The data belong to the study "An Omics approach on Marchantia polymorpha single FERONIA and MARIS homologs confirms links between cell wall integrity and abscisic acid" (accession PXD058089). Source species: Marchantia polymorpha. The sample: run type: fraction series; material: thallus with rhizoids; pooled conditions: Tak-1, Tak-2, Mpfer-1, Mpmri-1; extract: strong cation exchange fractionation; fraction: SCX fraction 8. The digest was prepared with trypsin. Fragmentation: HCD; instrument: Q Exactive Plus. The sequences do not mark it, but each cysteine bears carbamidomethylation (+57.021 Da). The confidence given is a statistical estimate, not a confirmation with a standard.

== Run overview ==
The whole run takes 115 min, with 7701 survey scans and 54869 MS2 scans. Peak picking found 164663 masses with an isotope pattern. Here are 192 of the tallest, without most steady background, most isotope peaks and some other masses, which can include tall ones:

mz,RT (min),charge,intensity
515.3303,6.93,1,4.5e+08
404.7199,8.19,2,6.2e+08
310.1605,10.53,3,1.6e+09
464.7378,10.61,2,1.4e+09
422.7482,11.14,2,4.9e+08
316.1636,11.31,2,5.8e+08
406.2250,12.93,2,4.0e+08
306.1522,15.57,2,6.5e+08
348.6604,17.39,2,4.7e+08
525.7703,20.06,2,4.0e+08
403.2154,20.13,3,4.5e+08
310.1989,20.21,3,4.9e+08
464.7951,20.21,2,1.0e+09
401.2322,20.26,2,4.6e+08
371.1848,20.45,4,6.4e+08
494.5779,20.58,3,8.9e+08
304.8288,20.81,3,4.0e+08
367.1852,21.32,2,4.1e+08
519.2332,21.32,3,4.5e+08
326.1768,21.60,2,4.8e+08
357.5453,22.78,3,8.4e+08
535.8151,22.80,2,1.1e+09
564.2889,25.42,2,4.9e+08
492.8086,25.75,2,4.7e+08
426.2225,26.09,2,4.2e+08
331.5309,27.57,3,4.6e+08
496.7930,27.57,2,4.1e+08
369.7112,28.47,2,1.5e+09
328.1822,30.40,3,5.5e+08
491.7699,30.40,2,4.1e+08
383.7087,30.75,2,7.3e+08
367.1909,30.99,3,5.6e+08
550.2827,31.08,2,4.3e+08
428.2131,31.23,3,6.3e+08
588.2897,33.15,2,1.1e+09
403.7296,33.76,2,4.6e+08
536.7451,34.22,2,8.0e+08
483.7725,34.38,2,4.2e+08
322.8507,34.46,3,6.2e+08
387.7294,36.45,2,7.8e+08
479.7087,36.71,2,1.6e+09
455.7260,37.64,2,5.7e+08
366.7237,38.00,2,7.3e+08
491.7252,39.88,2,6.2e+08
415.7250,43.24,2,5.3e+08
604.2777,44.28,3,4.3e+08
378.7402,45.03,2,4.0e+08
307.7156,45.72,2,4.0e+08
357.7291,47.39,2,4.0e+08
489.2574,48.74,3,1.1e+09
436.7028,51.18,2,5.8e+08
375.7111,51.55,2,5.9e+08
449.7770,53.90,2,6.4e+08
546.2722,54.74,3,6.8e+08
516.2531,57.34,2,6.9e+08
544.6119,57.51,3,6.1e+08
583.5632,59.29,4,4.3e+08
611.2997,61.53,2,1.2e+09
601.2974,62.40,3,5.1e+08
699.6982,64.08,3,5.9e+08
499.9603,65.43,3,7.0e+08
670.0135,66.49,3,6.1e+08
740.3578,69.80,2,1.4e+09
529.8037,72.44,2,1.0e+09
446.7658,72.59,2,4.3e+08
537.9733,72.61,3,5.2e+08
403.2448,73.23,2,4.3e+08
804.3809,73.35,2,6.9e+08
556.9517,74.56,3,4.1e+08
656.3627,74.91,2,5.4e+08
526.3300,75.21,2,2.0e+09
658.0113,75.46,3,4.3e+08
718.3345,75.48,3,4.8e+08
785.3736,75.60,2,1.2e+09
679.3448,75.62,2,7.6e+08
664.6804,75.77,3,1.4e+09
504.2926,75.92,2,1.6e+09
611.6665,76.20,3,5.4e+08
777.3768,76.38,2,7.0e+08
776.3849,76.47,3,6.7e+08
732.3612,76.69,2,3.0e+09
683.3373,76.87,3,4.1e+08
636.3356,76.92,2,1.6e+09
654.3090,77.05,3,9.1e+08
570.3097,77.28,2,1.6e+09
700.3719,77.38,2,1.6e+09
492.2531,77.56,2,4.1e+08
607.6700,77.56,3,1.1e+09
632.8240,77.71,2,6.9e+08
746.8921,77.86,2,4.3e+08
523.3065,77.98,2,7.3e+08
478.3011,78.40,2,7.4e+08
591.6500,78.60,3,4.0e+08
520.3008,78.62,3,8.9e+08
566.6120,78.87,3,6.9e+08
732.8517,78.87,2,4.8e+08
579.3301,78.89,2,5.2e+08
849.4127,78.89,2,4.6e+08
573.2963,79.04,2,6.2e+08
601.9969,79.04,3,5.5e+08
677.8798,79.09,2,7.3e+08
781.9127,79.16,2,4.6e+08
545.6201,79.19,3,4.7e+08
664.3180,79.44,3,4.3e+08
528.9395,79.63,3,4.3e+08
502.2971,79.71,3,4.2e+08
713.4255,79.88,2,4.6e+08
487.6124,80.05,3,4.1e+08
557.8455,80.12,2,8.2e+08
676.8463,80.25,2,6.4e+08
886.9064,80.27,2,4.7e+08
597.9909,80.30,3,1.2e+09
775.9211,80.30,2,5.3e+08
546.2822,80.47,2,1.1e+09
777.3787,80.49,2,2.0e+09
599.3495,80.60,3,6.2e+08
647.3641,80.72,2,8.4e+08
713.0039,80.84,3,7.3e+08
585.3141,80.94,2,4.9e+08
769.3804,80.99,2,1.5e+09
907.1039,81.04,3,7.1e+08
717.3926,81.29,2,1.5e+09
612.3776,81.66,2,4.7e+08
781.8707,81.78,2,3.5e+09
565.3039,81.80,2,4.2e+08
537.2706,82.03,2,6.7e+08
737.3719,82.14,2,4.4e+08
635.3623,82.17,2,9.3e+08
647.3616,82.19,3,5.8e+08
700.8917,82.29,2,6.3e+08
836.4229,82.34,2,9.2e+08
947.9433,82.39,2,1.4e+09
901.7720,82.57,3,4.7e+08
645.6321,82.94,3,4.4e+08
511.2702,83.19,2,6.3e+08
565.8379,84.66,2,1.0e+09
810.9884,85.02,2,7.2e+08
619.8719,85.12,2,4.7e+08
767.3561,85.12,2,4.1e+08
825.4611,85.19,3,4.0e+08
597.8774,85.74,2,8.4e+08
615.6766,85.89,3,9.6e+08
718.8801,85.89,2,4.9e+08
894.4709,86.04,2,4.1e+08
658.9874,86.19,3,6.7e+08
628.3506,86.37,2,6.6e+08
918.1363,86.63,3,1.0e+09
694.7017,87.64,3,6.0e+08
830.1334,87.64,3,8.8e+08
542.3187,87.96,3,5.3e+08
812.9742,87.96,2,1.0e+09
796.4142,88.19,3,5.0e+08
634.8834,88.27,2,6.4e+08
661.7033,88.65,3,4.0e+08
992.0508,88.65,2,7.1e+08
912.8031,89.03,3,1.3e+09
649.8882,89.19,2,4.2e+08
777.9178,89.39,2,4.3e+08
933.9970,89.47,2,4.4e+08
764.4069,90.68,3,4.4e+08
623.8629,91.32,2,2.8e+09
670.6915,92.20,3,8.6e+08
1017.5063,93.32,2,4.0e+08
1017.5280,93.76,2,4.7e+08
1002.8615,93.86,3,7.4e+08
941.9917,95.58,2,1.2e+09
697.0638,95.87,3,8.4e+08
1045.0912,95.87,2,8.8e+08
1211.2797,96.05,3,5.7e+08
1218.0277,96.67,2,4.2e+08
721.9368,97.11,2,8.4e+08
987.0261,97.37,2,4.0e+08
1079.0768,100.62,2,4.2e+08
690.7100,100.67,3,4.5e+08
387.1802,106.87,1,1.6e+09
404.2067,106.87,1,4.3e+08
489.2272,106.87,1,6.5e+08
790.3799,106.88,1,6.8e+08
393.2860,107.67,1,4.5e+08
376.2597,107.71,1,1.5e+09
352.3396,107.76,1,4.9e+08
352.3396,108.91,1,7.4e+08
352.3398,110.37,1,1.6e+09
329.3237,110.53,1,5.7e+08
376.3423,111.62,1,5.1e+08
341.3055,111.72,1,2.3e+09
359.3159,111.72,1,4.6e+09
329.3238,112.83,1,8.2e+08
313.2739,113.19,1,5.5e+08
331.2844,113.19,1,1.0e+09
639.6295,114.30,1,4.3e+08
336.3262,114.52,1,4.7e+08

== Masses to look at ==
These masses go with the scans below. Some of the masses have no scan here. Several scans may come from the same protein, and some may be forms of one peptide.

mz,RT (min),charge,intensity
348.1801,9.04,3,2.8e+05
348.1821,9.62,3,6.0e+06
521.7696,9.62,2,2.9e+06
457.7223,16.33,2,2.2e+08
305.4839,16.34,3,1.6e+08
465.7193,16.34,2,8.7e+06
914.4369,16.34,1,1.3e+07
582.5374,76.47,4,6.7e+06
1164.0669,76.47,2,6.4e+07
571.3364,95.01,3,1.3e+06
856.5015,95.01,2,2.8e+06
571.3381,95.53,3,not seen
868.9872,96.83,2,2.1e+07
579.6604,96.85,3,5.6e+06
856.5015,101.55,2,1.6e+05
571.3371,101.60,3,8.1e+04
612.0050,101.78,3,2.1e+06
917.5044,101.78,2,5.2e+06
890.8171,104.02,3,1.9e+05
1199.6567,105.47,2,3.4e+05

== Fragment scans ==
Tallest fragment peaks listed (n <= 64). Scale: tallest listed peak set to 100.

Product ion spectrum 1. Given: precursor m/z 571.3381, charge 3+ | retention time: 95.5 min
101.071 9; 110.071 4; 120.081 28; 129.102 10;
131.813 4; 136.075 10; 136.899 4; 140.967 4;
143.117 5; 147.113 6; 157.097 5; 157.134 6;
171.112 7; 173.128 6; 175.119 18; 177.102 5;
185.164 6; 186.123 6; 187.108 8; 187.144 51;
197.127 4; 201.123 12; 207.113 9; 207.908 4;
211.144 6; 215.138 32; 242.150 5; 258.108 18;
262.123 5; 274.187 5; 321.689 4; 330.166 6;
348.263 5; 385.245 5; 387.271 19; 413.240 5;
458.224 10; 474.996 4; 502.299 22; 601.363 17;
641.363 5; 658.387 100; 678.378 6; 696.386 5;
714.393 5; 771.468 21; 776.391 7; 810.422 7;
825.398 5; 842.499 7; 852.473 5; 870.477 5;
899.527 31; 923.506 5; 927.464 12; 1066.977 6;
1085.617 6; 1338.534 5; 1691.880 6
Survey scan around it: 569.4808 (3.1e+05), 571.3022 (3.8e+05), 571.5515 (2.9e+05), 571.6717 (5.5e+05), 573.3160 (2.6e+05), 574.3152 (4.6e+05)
Possible sequences:
#1 TLIGLESVGAIGVDLVR	99%
Protein: 5-methyltetrahydropteroyltriglutamate--homocysteine S-methyltransferase (Mp_1g04570, A0AAF6ALH6)
Peak assignments: {"129.10": "VG-CO internal", "143.12": "IG-CO internal", "157.10": "VG internal", "171.11": "IG internal", "175.12": "y1", "187.11": "SV internal", "187.14": "a2", "197.13": "b2-H2O", "215.14": "b2", "242.15": "GAI internal", "274.19": "y2", "330.17": "LES internal", "385.25": "b4", "387.27": "y3", "413.24": "y8-NH3++", "502.30": "y4", "601.36": "y5", "641.36": "y6-NH3", "658.39": "y6", "696.39": "b7-H2O", "714.39": "b7", "771.47": "y7", "842.50": "y8", "852.47": "b9-H2O", "870.48": "b9", "899.53": "y9", "923.51": "b10-H2O", "1085.62": "y11"}

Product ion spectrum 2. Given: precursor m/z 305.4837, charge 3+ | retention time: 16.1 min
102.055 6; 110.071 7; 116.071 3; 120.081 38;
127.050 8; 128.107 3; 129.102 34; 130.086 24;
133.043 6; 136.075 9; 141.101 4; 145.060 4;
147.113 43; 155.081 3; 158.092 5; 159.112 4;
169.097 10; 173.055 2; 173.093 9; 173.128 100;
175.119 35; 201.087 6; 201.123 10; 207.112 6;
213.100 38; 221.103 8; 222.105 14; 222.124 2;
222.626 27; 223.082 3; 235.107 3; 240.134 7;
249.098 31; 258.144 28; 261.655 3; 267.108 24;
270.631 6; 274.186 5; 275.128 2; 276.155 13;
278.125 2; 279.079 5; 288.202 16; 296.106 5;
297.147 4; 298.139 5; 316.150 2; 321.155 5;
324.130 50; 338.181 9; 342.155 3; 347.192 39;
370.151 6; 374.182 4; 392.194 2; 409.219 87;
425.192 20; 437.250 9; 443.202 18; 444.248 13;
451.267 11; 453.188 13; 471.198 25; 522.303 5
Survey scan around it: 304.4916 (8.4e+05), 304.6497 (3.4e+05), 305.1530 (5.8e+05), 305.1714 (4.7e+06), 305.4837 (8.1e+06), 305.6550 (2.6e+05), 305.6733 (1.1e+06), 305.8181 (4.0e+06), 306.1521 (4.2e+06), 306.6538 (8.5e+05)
Possible sequences:
#1 EHGFPAEK	99%
Protein: 5-methyltetrahydropteroyltriglutamate--homocysteine S-methyltransferase (Mp_1g04570, A0AAF6ALH6)
Peak assignments: {"102.06": "a1", "110.07": "H immonium", "120.08": "F immonium", "129.10": "y1-H2O", "130.09": "y1-NH3", "141.10": "PA-CO internal", "147.11": "y1", "169.10": "PA internal", "173.09": "AE-CO internal", "201.09": "AE internal", "222.63": "y4++", "249.10": "b2-H2O", "258.14": "y2-H2O", "267.11": "b2", "276.16": "y2", "298.14": "PAE internal", "324.13": "b3", "342.16": "HGF internal", "347.19": "y3", "443.20": "a4", "444.25": "y4", "453.19": "b4-H2O", "471.20": "b4"}

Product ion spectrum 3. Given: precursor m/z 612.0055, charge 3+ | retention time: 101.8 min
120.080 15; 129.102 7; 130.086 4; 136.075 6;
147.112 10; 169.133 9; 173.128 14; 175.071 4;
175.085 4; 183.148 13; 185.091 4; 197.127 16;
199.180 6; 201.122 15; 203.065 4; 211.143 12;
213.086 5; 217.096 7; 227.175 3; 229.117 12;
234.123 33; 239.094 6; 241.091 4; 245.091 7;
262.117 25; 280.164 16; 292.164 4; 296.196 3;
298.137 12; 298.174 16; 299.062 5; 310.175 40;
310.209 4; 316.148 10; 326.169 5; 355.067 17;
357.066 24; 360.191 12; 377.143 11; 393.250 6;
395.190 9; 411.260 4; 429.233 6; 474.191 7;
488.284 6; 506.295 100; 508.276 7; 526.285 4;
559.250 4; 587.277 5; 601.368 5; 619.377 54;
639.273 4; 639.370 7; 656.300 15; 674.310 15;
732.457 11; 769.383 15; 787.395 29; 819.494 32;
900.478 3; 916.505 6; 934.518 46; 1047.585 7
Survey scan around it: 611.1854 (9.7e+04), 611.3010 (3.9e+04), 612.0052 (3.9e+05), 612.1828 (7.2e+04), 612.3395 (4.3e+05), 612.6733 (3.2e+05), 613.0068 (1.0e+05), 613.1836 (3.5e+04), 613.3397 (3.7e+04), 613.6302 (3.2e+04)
Possible sequences:
#1 NFDPLSLLDSILPVYK	99%
Protein: 5-methyltetrahydropteroyltriglutamate--homocysteine S-methyltransferase (Mp_1g04570, A0AAF6ALH6)
Peak assignments: {"120.08": "F immonium", "129.10": "y1-H2O", "130.09": "y1-NH3", "136.08": "Y immonium", "147.11": "y1", "169.13": "PV-CO internal", "173.13": "LS-CO internal", "175.07": "DS-CO internal", "183.15": "PL-CO internal", "185.09": "DP-CO internal", "197.13": "PV internal", "199.18": "LL-CO internal", "201.12": "LS internal", "203.07": "DS internal", "211.14": "PL internal", "213.09": "DP internal", "227.18": "LL internal", "229.12": "LD internal", "234.12": "a2", "245.09": "b2-NH3", "262.12": "b2", "280.16": "PLS-H2O internal", "292.16": "y2-H2O", "298.14": "LDS-H2O internal", "298.17": "PLS internal", "310.18": "y2", "310.21": "LPV internal", "316.15": "LDS internal", "326.17": "DPL internal", "360.19": "PVY internal", "377.14": "b3", "411.26": "PLSL internal", "429.23": "SLLD internal", "474.19": "b4", "488.28": "y4-H2O", "506.30": "y4", "587.28": "b5", "619.38": "y5", "639.37": "PLSLLD internal", "656.30": "b6-H2O", "674.31": "b6", "732.46": "y6", "769.38": "b7-H2O", "787.40": "b7", "819.49": "y7", "900.48": "b8", "916.51": "y8-H2O", "934.52": "y8"}

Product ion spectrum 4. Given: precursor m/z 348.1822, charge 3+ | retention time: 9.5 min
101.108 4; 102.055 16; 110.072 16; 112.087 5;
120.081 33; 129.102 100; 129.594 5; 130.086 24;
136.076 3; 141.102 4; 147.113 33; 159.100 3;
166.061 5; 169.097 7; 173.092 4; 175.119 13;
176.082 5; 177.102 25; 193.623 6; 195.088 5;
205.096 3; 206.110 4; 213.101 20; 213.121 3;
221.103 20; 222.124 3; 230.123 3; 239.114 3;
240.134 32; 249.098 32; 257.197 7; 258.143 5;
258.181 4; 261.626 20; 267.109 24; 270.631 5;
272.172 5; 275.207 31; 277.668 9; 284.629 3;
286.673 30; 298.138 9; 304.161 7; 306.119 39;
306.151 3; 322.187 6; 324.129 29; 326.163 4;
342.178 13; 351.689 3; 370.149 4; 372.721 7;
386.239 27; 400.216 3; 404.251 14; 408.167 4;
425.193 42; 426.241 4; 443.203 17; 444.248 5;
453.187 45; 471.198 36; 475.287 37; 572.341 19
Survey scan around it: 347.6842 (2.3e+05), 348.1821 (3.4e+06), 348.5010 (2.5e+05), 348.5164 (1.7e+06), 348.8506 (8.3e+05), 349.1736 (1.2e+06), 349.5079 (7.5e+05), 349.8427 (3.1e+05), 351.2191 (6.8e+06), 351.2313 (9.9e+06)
Against scan 2, the neutral mass is about 128.10 Da heavier. Recurring here: scan 2's b2, b3, b4 and y1. Shifted by that mass, divided by the ion's charge: scan 2's y2 to 404.25 (y3 here), y3 to 475.29 (y4 here), y4 to 572.34 (y5 here), y4++ to 286.67 (y5++ here).
Possible sequences:
#1 EHGFPAEKK	99%
Protein: 5-methyltetrahydropteroyltriglutamate--homocysteine S-methyltransferase (Mp_1g04570, A0AAF6ALH6)
Peak assignments: {"101.11": "K immonium", "102.06": "a1", "110.07": "H immonium", "120.08": "F immonium", "129.10": "y1-H2O", "129.59": "y2-NH3++", "130.09": "y1-NH3", "141.10": "PA-CO internal", "147.11": "y1", "169.10": "PA internal", "177.10": "GF-CO internal", "193.62": "y3-H2O++", "195.09": "HG internal", "205.10": "GF internal", "239.11": "a2", "240.13": "EK-H2O internal", "249.10": "b2-H2O", "257.20": "y2-H2O", "258.14": "EK internal", "258.18": "y2-NH3", "267.11": "b2", "275.21": "y2", "277.67": "y5-H2O++", "284.63": "b5++", "286.67": "y5++", "298.14": "PAE internal", "306.12": "b3-H2O", "324.13": "b3", "342.18": "prec-H2O+++", "386.24": "y3-H2O", "404.25": "y3", "443.20": "a4", "453.19": "b4-H2O", "471.20": "b4", "475.29": "y4", "572.34": "y5"}

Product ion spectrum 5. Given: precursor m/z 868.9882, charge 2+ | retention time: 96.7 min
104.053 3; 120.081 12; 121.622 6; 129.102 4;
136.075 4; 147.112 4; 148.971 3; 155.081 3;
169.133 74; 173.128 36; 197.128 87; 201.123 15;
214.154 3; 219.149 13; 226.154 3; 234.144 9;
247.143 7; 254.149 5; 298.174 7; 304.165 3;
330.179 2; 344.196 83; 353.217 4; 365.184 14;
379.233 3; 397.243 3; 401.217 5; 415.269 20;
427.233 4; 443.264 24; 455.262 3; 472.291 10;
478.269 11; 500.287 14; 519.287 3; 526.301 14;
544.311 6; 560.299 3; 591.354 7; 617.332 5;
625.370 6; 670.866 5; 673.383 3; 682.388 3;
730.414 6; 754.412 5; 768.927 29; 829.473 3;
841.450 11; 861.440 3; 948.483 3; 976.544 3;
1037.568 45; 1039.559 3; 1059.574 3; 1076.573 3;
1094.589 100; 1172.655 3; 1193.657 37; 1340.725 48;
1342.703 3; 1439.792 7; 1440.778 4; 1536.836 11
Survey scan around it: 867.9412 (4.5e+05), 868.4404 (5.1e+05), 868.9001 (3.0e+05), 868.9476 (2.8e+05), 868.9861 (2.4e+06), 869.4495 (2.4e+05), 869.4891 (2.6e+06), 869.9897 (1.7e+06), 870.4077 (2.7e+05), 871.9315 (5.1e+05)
Possible sequences:
#1 TVPVFVGPVSYLIMSK	99%
Protein: 5-methyltetrahydropteroyltriglutamate--homocysteine S-methyltransferase (Mp_1g04570, A0AAF6ALH6)
Peak assignments: {"104.05": "M immonium", "120.08": "F immonium", "129.10": "y1-H2O", "136.08": "Y immonium", "147.11": "y1", "155.08": "GP internal", "169.13": "VP-CO internal", "173.13": "a2", "197.13": "VP internal", "201.12": "b2", "219.15": "VF-CO internal", "234.14": "y2", "247.14": "VF internal", "254.15": "VGP internal", "298.17": "b3", "304.17": "FVG internal", "344.20": "PVF internal", "353.22": "VGPV internal", "365.18": "y3", "379.23": "b4-H2O", "397.24": "b4", "401.22": "FVGP internal", "443.26": "VPVF internal", "478.27": "y4", "500.29": "PVFVG internal", "519.29": "y9++", "526.30": "b5-H2O", "544.31": "b5", "591.35": "y5", "625.37": "b6-H2O", "670.87": "y12++", "682.39": "b7-H2O", "754.41": "y6", "768.93": "y14++", "841.45": "y7", "1037.57": "y9", "1076.57": "y10-H2O", "1094.59": "y10", "1193.66": "y11", "1340.73": "y12", "1439.79": "y13", "1536.84": "y14"}

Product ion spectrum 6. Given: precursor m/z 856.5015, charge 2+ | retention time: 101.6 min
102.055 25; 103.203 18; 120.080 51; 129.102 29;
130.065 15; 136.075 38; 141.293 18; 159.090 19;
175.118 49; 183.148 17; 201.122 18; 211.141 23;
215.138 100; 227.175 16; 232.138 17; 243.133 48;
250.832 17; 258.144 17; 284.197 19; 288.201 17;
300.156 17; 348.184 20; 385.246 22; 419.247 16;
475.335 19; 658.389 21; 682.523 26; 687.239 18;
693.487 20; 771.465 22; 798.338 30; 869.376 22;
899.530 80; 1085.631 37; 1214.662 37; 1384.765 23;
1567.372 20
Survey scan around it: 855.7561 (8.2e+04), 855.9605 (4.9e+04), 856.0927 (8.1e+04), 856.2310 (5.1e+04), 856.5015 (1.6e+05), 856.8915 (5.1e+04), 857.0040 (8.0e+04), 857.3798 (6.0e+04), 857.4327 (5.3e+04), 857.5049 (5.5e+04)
Same neutral mass as scan 1, at another charge, but 6 min later. The peaks in common include scan 1's b2, b4, y1, y6, y7, y9 and y11.
Possible sequences:
#1 TLIGLESVGAIGVDLVR	99%
Protein: 5-methyltetrahydropteroyltriglutamate--homocysteine S-methyltransferase (Mp_1g04570, A0AAF6ALH6)
Peak assignments: {"102.06": "E immonium", "175.12": "y1", "215.14": "b2", "284.20": "LIG internal", "300.16": "GLE internal", "385.25": "b4", "658.39": "y6", "771.47": "y7", "899.53": "y9", "1085.63": "y11", "1214.66": "y12", "1384.77": "y14"}

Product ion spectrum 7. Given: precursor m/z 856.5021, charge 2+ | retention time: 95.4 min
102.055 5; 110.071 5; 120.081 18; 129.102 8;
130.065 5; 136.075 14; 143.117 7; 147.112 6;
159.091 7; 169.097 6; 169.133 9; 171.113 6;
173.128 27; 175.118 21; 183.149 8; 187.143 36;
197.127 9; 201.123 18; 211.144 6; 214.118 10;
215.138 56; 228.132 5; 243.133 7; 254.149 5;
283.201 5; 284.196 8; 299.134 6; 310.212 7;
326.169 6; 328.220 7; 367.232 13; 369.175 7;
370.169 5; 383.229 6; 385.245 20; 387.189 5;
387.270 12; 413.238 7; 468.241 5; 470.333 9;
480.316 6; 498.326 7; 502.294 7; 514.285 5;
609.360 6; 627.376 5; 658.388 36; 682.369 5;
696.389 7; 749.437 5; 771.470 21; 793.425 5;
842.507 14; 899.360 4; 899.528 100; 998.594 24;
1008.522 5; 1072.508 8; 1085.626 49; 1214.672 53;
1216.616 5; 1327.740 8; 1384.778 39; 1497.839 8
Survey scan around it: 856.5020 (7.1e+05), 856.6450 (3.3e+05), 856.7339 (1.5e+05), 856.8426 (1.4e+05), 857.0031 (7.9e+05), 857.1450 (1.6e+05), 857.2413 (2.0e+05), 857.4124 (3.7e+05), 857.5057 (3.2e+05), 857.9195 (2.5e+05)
Same precursor as scan 6, but 6 min earlier. The peaks in common include that scan's b4, y1, y6, y7, y9, y11, y12 and y14.
Possible sequences:
#1 TLIGLESVGAIGVDLVR	99%
Protein: 5-methyltetrahydropteroyltriglutamate--homocysteine S-methyltransferase (Mp_1g04570, A0AAF6ALH6)
Peak assignments: {"102.06": "E immonium", "143.12": "IG-CO internal", "171.11": "IG internal", "175.12": "y1", "187.14": "a2", "197.13": "b2-H2O", "215.14": "b2", "228.13": "VGA internal", "243.13": "LE internal", "284.20": "LIG internal", "310.21": "b3-H2O", "328.22": "b3", "367.23": "b4-H2O", "385.25": "b4", "387.19": "GLES internal", "387.27": "y3", "413.24": "y8-NH3++", "470.33": "a5", "480.32": "b5-H2O", "498.33": "b5", "502.29": "y4", "609.36": "b6-H2O", "627.38": "b6", "658.39": "y6", "696.39": "b7-H2O", "749.44": "y15++", "771.47": "y7", "842.51": "y8", "899.53": "y9", "998.59": "y10", "1085.63": "y11", "1214.67": "y12", "1327.74": "y13", "1384.78": "y14"}

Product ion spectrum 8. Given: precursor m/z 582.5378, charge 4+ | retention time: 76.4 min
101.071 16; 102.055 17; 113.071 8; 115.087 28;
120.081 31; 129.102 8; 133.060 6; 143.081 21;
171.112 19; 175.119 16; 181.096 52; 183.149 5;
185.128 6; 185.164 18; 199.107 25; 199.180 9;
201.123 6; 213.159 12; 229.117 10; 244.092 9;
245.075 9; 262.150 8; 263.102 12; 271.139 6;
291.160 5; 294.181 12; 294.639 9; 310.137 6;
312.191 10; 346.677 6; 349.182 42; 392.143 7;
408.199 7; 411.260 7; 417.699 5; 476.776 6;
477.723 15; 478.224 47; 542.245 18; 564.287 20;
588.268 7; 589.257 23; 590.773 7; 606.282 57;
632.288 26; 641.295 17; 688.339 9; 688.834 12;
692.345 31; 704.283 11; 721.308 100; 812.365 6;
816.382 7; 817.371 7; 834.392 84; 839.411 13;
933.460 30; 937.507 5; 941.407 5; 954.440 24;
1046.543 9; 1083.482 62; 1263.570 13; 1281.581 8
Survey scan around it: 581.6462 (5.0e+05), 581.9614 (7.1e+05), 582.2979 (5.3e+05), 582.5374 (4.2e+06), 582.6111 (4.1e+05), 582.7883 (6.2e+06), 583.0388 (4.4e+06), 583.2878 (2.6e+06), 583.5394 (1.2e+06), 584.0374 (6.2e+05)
Possible sequences:
#1 AAGAHGVQFDEPTLVLDQESSR	99%
Protein: 5-methyltetrahydropteroyltriglutamate--homocysteine S-methyltransferase (Mp_1g04570, A0AAF6ALH6)
Peak assignments: {"101.07": "Q immonium", "102.06": "E immonium", "115.09": "a2", "120.08": "F immonium", "143.08": "b2", "171.11": "PT-CO internal", "175.12": "y1", "181.10": "PT-H2O internal", "185.16": "LV-CO internal", "199.11": "PT internal", "201.12": "LD-CO internal", "213.16": "LV internal", "229.12": "LD internal", "244.09": "DQ internal", "245.08": "DE internal", "262.15": "y2", "263.10": "FD internal", "271.14": "b4", "294.18": "PTL-H2O internal", "294.64": "y5-H2O++", "312.19": "PTL internal", "346.68": "b8++", "349.18": "y3", "392.14": "FDE internal", "408.20": "b5", "411.26": "PTLV internal", "417.70": "y7++", "477.72": "b10++", "478.22": "y4", "542.25": "b11++", "564.29": "b7", "588.27": "y5-H2O", "589.26": "y5-NH3", "590.77": "b12++", "606.28": "y5", "632.29": "b13-H2O++", "641.30": "b13++", "688.83": "b14-H2O++", "692.35": "b8", "704.28": "y6-NH3", "721.31": "y6", "816.38": "y7-H2O", "817.37": "y7-NH3", "834.39": "y7", "839.41": "b9", "933.46": "y8", "954.44": "b10", "1046.54": "y9", "1083.48": "b11", "1263.57": "b13-H2O", "1281.58": "b13"}

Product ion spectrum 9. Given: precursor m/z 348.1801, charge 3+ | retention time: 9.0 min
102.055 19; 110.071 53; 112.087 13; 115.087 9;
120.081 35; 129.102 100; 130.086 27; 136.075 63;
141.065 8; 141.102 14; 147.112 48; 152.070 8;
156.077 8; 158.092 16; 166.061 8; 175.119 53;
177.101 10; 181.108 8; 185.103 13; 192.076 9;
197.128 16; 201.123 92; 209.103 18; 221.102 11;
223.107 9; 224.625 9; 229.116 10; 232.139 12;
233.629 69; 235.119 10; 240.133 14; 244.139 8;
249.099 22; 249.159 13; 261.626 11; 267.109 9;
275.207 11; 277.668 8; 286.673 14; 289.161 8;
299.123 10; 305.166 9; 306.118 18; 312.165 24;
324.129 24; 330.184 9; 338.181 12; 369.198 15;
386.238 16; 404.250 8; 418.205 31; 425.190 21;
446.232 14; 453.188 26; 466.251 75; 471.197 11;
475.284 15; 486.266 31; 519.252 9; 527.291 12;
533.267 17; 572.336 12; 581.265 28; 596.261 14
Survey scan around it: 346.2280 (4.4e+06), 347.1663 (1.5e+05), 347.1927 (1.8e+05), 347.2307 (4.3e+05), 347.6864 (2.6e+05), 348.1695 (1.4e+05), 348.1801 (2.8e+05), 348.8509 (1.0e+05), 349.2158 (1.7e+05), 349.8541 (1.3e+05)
The same precursor as scan 4. Recurring here: that scan's b3, b4, y1, y2, y3, y4, y5 and y5++.
Possible sequences:
#1 EHGFPAEKK	90%
Protein: 5-methyltetrahydropteroyltriglutamate--homocysteine S-methyltransferase (Mp_1g04570, A0AAF6ALH6)
Peak assignments: {"102.06": "a1", "110.07": "H immonium", "120.08": "F immonium", "129.10": "y1-H2O", "130.09": "y1-NH3", "147.11": "y1", "249.10": "b2-H2O", "267.11": "b2", "275.21": "y2", "277.67": "y5-H2O++", "286.67": "y5++", "305.17": "y8+++", "306.12": "b3-H2O", "324.13": "b3", "386.24": "y3-H2O", "404.25": "y3", "453.19": "b4-H2O", "471.20": "b4", "475.28": "y4", "572.34": "y5"}

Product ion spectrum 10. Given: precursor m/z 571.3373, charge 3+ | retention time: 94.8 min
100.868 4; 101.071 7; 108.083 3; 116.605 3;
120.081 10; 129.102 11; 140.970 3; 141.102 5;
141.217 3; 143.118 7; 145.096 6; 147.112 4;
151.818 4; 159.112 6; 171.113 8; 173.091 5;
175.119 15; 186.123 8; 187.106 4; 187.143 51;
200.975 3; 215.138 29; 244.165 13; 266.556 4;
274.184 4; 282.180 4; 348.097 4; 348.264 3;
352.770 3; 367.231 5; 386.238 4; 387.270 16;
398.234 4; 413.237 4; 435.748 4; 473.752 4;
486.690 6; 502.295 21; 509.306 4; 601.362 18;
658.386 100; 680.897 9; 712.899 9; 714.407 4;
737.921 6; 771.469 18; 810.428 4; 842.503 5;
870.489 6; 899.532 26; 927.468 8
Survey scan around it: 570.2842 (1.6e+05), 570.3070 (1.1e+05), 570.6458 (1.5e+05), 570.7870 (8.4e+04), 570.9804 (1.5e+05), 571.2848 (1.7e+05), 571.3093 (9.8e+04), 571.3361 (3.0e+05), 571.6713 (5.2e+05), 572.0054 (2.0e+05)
Same neutral mass as scan 7, at another charge. The peaks in common include that scan's b2, y1, y3, y4, y6, y7, y8 and y9.
Possible sequences:
#1 TLIGLESVGAIGVDLVR	99%
Protein: 5-methyltetrahydropteroyltriglutamate--homocysteine S-methyltransferase (Mp_1g04570, A0AAF6ALH6)
Peak assignments: {"143.12": "IG-CO internal", "159.11": "SV-CO internal", "171.11": "IG internal", "175.12": "y1", "187.11": "SV internal", "187.14": "a2", "215.14": "b2", "274.18": "y2", "367.23": "b4-H2O", "386.24": "y7++", "387.27": "y3", "413.24": "IGLE internal", "502.30": "y4", "601.36": "y5", "658.39": "y6", "714.41": "b7", "771.47": "y7", "842.50": "y8", "870.49": "b9", "899.53": "y9"}

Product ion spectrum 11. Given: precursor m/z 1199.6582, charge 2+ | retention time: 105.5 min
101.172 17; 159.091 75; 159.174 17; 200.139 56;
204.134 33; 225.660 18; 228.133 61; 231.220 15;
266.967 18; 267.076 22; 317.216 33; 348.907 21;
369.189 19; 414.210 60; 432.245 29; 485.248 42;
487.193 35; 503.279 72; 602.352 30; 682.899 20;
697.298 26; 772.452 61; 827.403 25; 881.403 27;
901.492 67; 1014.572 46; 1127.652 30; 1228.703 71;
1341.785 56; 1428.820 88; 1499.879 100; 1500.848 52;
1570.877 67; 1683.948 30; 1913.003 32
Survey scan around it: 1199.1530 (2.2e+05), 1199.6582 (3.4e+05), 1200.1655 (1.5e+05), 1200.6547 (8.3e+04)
Possible sequences:
#1 NIWANDLAASLTLLEGLVADLGK isolated at M+1	99%
Protein: 5-methyltetrahydropteroyltriglutamate--homocysteine S-methyltransferase (Mp_1g04570, A0AAF6ALH6)
Peak assignments: {"159.09": "W immonium", "200.14": "a2", "204.13": "y2", "228.13": "b2", "317.22": "y3", "414.21": "b3", "432.25": "y4", "485.25": "b4", "487.19": "WAND internal", "503.28": "y5", "602.35": "y6", "697.30": "b6-NH3", "772.45": "y8", "827.40": "b7", "881.40": "b8-NH3", "901.49": "y9", "1014.57": "y10", "1127.65": "y11", "1228.70": "y12", "1341.79": "y13", "1428.82": "y14", "1499.88": "y15", "1570.88": "y16", "1683.95": "y17"}

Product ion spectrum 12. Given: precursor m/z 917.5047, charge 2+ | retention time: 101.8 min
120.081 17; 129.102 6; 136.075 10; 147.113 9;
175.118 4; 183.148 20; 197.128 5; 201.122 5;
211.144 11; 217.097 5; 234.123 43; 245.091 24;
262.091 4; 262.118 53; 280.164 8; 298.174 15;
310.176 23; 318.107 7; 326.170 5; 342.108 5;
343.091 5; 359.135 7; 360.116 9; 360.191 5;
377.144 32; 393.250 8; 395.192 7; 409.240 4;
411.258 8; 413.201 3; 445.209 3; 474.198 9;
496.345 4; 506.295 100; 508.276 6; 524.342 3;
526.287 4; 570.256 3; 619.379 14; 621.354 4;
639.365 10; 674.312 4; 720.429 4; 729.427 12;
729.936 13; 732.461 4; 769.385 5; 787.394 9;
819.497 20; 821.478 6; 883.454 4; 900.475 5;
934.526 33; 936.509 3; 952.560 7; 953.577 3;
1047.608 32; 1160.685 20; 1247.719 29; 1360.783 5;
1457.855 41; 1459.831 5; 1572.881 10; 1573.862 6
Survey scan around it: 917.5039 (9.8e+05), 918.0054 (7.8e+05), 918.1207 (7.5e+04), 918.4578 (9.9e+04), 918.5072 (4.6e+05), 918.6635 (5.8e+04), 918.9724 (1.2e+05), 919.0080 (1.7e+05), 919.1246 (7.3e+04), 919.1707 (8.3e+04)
Same neutral mass as scan 3, at another charge and at about the same time. Shared peaks include that scan's b8, y1, y2, y4, y5, y6, y7 and y8.
Possible sequences:
#1 NFDPLSLLDSILPVYK	99%
Protein: 5-methyltetrahydropteroyltriglutamate--homocysteine S-methyltransferase (Mp_1g04570, A0AAF6ALH6)
Peak assignments: {"120.08": "F immonium", "129.10": "y1-H2O", "136.08": "Y immonium", "147.11": "y1", "183.15": "PL-CO internal", "197.13": "PV internal", "201.12": "LS internal", "211.14": "PL internal", "234.12": "a2", "245.09": "b2-NH3", "262.12": "b2", "280.16": "PLS-H2O internal", "298.17": "PLS internal", "310.18": "y2", "326.17": "DPL internal", "359.14": "b3-H2O", "360.12": "b3-NH3", "360.19": "PVY internal", "377.14": "b3", "409.24": "y3", "411.26": "PLSL internal", "413.20": "DPLS internal", "474.20": "b4", "506.30": "y4", "524.34": "PLSLL internal", "570.26": "b5-NH3", "619.38": "y5", "639.37": "PLSLLD internal", "674.31": "b6", "720.43": "y13-H2O++", "729.43": "y13++", "732.46": "y6", "769.39": "b7-H2O", "787.39": "b7", "819.50": "y7", "883.45": "b8-NH3", "900.48": "b8", "934.53": "y8", "1047.61": "y9", "1160.69": "y10", "1247.72": "y11", "1360.78": "y12", "1457.86": "y13", "1572.88": "y14"}

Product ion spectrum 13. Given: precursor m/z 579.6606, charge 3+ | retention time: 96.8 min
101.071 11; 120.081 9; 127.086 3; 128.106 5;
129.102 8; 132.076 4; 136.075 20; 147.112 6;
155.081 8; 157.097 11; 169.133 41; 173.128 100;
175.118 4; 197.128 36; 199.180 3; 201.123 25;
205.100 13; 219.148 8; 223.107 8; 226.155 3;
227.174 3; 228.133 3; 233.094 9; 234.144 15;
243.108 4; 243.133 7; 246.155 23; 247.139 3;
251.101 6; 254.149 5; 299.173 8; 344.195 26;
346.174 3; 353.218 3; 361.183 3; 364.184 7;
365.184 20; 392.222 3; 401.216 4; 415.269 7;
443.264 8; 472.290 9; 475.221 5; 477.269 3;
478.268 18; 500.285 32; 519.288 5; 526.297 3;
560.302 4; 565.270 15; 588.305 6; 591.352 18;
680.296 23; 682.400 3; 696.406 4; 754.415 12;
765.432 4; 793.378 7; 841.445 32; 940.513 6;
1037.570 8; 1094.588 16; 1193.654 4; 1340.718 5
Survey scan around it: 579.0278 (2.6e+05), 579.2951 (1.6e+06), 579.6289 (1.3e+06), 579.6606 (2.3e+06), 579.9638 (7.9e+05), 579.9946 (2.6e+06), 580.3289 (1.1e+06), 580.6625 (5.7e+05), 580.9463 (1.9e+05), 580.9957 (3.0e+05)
Same neutral mass as scan 5, in a different charge state and at about the same time. Recurring here: that scan's y5, y6, y7, y9, y9++, y10, y11 and y12.
Possible sequences:
#1 TVPVFVGPVSYLIMSK	99%
Protein: 5-methyltetrahydropteroyltriglutamate--homocysteine S-methyltransferase (Mp_1g04570, A0AAF6ALH6)
Peak assignments: {"120.08": "F immonium", "127.09": "GP-CO internal", "129.10": "y1-H2O", "136.08": "Y immonium", "147.11": "y1", "155.08": "GP internal", "157.10": "VG internal", "169.13": "VP-CO internal", "173.13": "a2", "197.13": "VP internal", "199.18": "LI-CO internal", "201.12": "b2", "223.11": "SY-CO internal", "227.17": "LI internal", "234.14": "y2", "251.10": "SY internal", "254.15": "VGP internal", "344.20": "PVF internal", "346.17": "SYL-H2O internal", "353.22": "VGPV internal", "364.18": "SYL internal", "365.18": "y3", "401.22": "FVGP internal", "443.26": "VPVF internal", "477.27": "SYLI internal", "478.27": "y4", "500.29": "PVFVG internal", "519.29": "y9++", "526.30": "b5-H2O", "560.30": "PVSYL internal", "591.35": "y5", "754.42": "y6", "841.45": "y7", "940.51": "y8", "1037.57": "y9", "1094.59": "y10", "1193.65": "y11", "1340.72": "y12"}

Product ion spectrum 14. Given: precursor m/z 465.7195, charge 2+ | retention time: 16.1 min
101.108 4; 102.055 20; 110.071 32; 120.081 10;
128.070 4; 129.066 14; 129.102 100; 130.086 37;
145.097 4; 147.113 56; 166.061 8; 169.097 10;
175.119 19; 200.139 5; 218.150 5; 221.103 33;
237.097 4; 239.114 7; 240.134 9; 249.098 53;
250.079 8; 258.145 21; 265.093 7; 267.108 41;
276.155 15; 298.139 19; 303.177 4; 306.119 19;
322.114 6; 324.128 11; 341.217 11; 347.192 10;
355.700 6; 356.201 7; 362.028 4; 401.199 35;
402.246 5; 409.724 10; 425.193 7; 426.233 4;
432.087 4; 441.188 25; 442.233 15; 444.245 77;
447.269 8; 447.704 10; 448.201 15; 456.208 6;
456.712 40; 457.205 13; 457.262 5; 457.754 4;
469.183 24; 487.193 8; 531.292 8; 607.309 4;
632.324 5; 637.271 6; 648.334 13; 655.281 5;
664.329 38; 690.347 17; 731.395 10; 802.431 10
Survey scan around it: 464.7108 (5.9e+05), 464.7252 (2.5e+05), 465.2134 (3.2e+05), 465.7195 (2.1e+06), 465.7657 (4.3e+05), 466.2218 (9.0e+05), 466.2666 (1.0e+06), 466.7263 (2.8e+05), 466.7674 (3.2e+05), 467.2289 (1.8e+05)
Possible sequences: no reliable match

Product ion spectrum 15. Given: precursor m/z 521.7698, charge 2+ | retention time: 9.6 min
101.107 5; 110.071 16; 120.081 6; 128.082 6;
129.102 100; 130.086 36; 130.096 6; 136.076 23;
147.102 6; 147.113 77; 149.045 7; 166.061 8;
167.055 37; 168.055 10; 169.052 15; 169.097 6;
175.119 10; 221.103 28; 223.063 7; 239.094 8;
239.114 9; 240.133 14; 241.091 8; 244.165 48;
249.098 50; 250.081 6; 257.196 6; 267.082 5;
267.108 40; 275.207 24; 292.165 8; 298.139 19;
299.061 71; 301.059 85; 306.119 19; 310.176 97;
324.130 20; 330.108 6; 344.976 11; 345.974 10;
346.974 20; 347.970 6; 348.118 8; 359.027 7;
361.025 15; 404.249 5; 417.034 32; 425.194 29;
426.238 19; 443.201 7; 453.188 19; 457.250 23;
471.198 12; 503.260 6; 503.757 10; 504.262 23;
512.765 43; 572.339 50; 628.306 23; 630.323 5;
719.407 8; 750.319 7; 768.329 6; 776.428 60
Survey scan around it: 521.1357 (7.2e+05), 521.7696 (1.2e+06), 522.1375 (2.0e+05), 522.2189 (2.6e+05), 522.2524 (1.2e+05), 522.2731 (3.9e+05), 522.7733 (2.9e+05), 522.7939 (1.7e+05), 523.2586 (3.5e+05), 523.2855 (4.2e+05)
The same neutral mass as scan 4, in a different charge state and at about the same time. Recurring here: scan 4's b2, b3, b4, y1, y2, y3 and y5.
Possible sequences:
#1 EHGFPAEKK	99%
Protein: 5-methyltetrahydropteroyltriglutamate--homocysteine S-methyltransferase (Mp_1g04570, A0AAF6ALH6)
Peak assignments: {"101.11": "K immonium", "110.07": "H immonium", "120.08": "F immonium", "129.10": "y1-H2O", "130.09": "y1-NH3", "147.11": "y1", "239.11": "a2", "249.10": "b2-H2O", "257.20": "y2-H2O", "267.11": "b2", "275.21": "y2", "298.14": "PAE internal", "306.12": "b3-H2O", "324.13": "b3", "404.25": "y3", "443.20": "a4", "453.19": "b4-H2O", "457.25": "y8++", "471.20": "b4", "512.77": "prec-H2O++", "572.34": "y5", "719.41": "y6", "750.32": "b7-H2O", "768.33": "b7", "776.43": "y7"}

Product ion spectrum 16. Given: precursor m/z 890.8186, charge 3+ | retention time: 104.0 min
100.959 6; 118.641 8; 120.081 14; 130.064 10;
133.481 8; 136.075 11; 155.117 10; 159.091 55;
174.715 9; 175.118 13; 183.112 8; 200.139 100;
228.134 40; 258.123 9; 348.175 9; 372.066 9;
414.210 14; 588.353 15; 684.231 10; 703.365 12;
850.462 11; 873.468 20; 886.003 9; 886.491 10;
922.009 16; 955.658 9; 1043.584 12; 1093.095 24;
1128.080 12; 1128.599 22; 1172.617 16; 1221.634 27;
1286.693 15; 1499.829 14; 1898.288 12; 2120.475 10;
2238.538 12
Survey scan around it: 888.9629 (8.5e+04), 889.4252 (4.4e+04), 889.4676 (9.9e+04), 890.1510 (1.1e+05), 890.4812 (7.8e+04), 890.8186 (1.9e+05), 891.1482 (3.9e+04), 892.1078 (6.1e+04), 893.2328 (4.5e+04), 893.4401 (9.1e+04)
Possible sequences:
#1 NIWAN[Deamidated]DLAASLTLLEGLVADLGKDR isolated at M+1	80%
#2 NIWANDLAASLTLLEGLVADLGKDR isolated at M+2	10%
Protein: 5-methyltetrahydropteroyltriglutamate--homocysteine S-methyltransferase (Mp_1g04570, A0AAF6ALH6)
Peak assignments (top candidate): {"159.09": "W immonium", "175.12": "y1", "200.14": "a2", "228.13": "b2", "258.12": "WA internal", "414.21": "b3", "588.35": "y5", "703.37": "y6", "850.46": "y16++", "873.47": "y8", "886.00": "y17++", "1043.58": "y10", "1093.10": "y21++", "1128.60": "y22++", "1172.62": "y11", "1221.63": "y23++", "1499.83": "y14"}

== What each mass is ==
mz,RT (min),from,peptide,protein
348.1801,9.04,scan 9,EHGFPAEKK,5-methyltetrahydropteroyltriglutamate--homocysteine S-methyltransferase (A0AAF6ALH6)
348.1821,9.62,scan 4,EHGFPAEKK,5-methyltetrahydropteroyltriglutamate--homocysteine S-methyltransferase (A0AAF6ALH6)
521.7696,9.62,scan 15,EHGFPAEKK,5-methyltetrahydropteroyltriglutamate--homocysteine S-methyltransferase (A0AAF6ALH6)
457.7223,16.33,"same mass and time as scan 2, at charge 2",EHGFPAEK,5-methyltetrahydropteroyltriglutamate--homocysteine S-methyltransferase (A0AAF6ALH6)
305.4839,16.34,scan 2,EHGFPAEK,5-methyltetrahydropteroyltriglutamate--homocysteine S-methyltransferase (A0AAF6ALH6)
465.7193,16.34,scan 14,unknown,-
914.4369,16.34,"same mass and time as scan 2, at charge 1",EHGFPAEK,5-methyltetrahydropteroyltriglutamate--homocysteine S-methyltransferase (A0AAF6ALH6)
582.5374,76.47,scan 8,AAGAHGVQFDEPTLVLDQESSR,5-methyltetrahydropteroyltriglutamate--homocysteine S-methyltransferase (A0AAF6ALH6)
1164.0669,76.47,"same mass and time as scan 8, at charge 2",AAGAHGVQFDEPTLVLDQESSR,5-methyltetrahydropteroyltriglutamate--homocysteine S-methyltransferase (A0AAF6ALH6)
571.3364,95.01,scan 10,TLIGLESVGAIGVDLVR,5-methyltetrahydropteroyltriglutamate--homocysteine S-methyltransferase (A0AAF6ALH6)
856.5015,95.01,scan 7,TLIGLESVGAIGVDLVR,5-methyltetrahydropteroyltriglutamate--homocysteine S-methyltransferase (A0AAF6ALH6)
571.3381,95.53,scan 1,TLIGLESVGAIGVDLVR,5-methyltetrahydropteroyltriglutamate--homocysteine S-methyltransferase (A0AAF6ALH6)
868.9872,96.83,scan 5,TVPVFVGPVSYLIMSK,5-methyltetrahydropteroyltriglutamate--homocysteine S-methyltransferase (A0AAF6ALH6)
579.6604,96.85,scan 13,TVPVFVGPVSYLIMSK,5-methyltetrahydropteroyltriglutamate--homocysteine S-methyltransferase (A0AAF6ALH6)
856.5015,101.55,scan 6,TLIGLESVGAIGVDLVR,5-methyltetrahydropteroyltriglutamate--homocysteine S-methyltransferase (A0AAF6ALH6)
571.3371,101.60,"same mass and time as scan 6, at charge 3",TLIGLESVGAIGVDLVR,5-methyltetrahydropteroyltriglutamate--homocysteine S-methyltransferase (A0AAF6ALH6)
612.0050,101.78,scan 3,NFDPLSLLDSILPVYK,5-methyltetrahydropteroyltriglutamate--homocysteine S-methyltransferase (A0AAF6ALH6)
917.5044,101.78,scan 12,NFDPLSLLDSILPVYK,5-methyltetrahydropteroyltriglutamate--homocysteine S-methyltransferase (A0AAF6ALH6)
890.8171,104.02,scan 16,NIWAN[Deamidated]DLAASLTLLEGLVADLGKDR isolated at M+1 (uncertain),5-methyltetrahydropteroyltriglutamate--homocysteine S-methyltransferase (A0AAF6ALH6)
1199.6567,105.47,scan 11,NIWANDLAASLTLLEGLVADLGK isolated at M+1,5-methyltetrahydropteroyltriglutamate--homocysteine S-methyltransferase (A0AAF6ALH6)

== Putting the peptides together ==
- Scans 1, 2, 3, 4, 5, 6, 7, 8, 9, 10, 11, 12, 13, 15 and 16: 8 peptides of 5-methyltetrahydropteroyltriglutamate--homocysteine S-methyltransferase (Mp_1g04570, A0AAF6ALH6). These scans cover residues 231-246, 254-269, 277-298, 333-349, 359-367 and 377-401 of its 845 residues.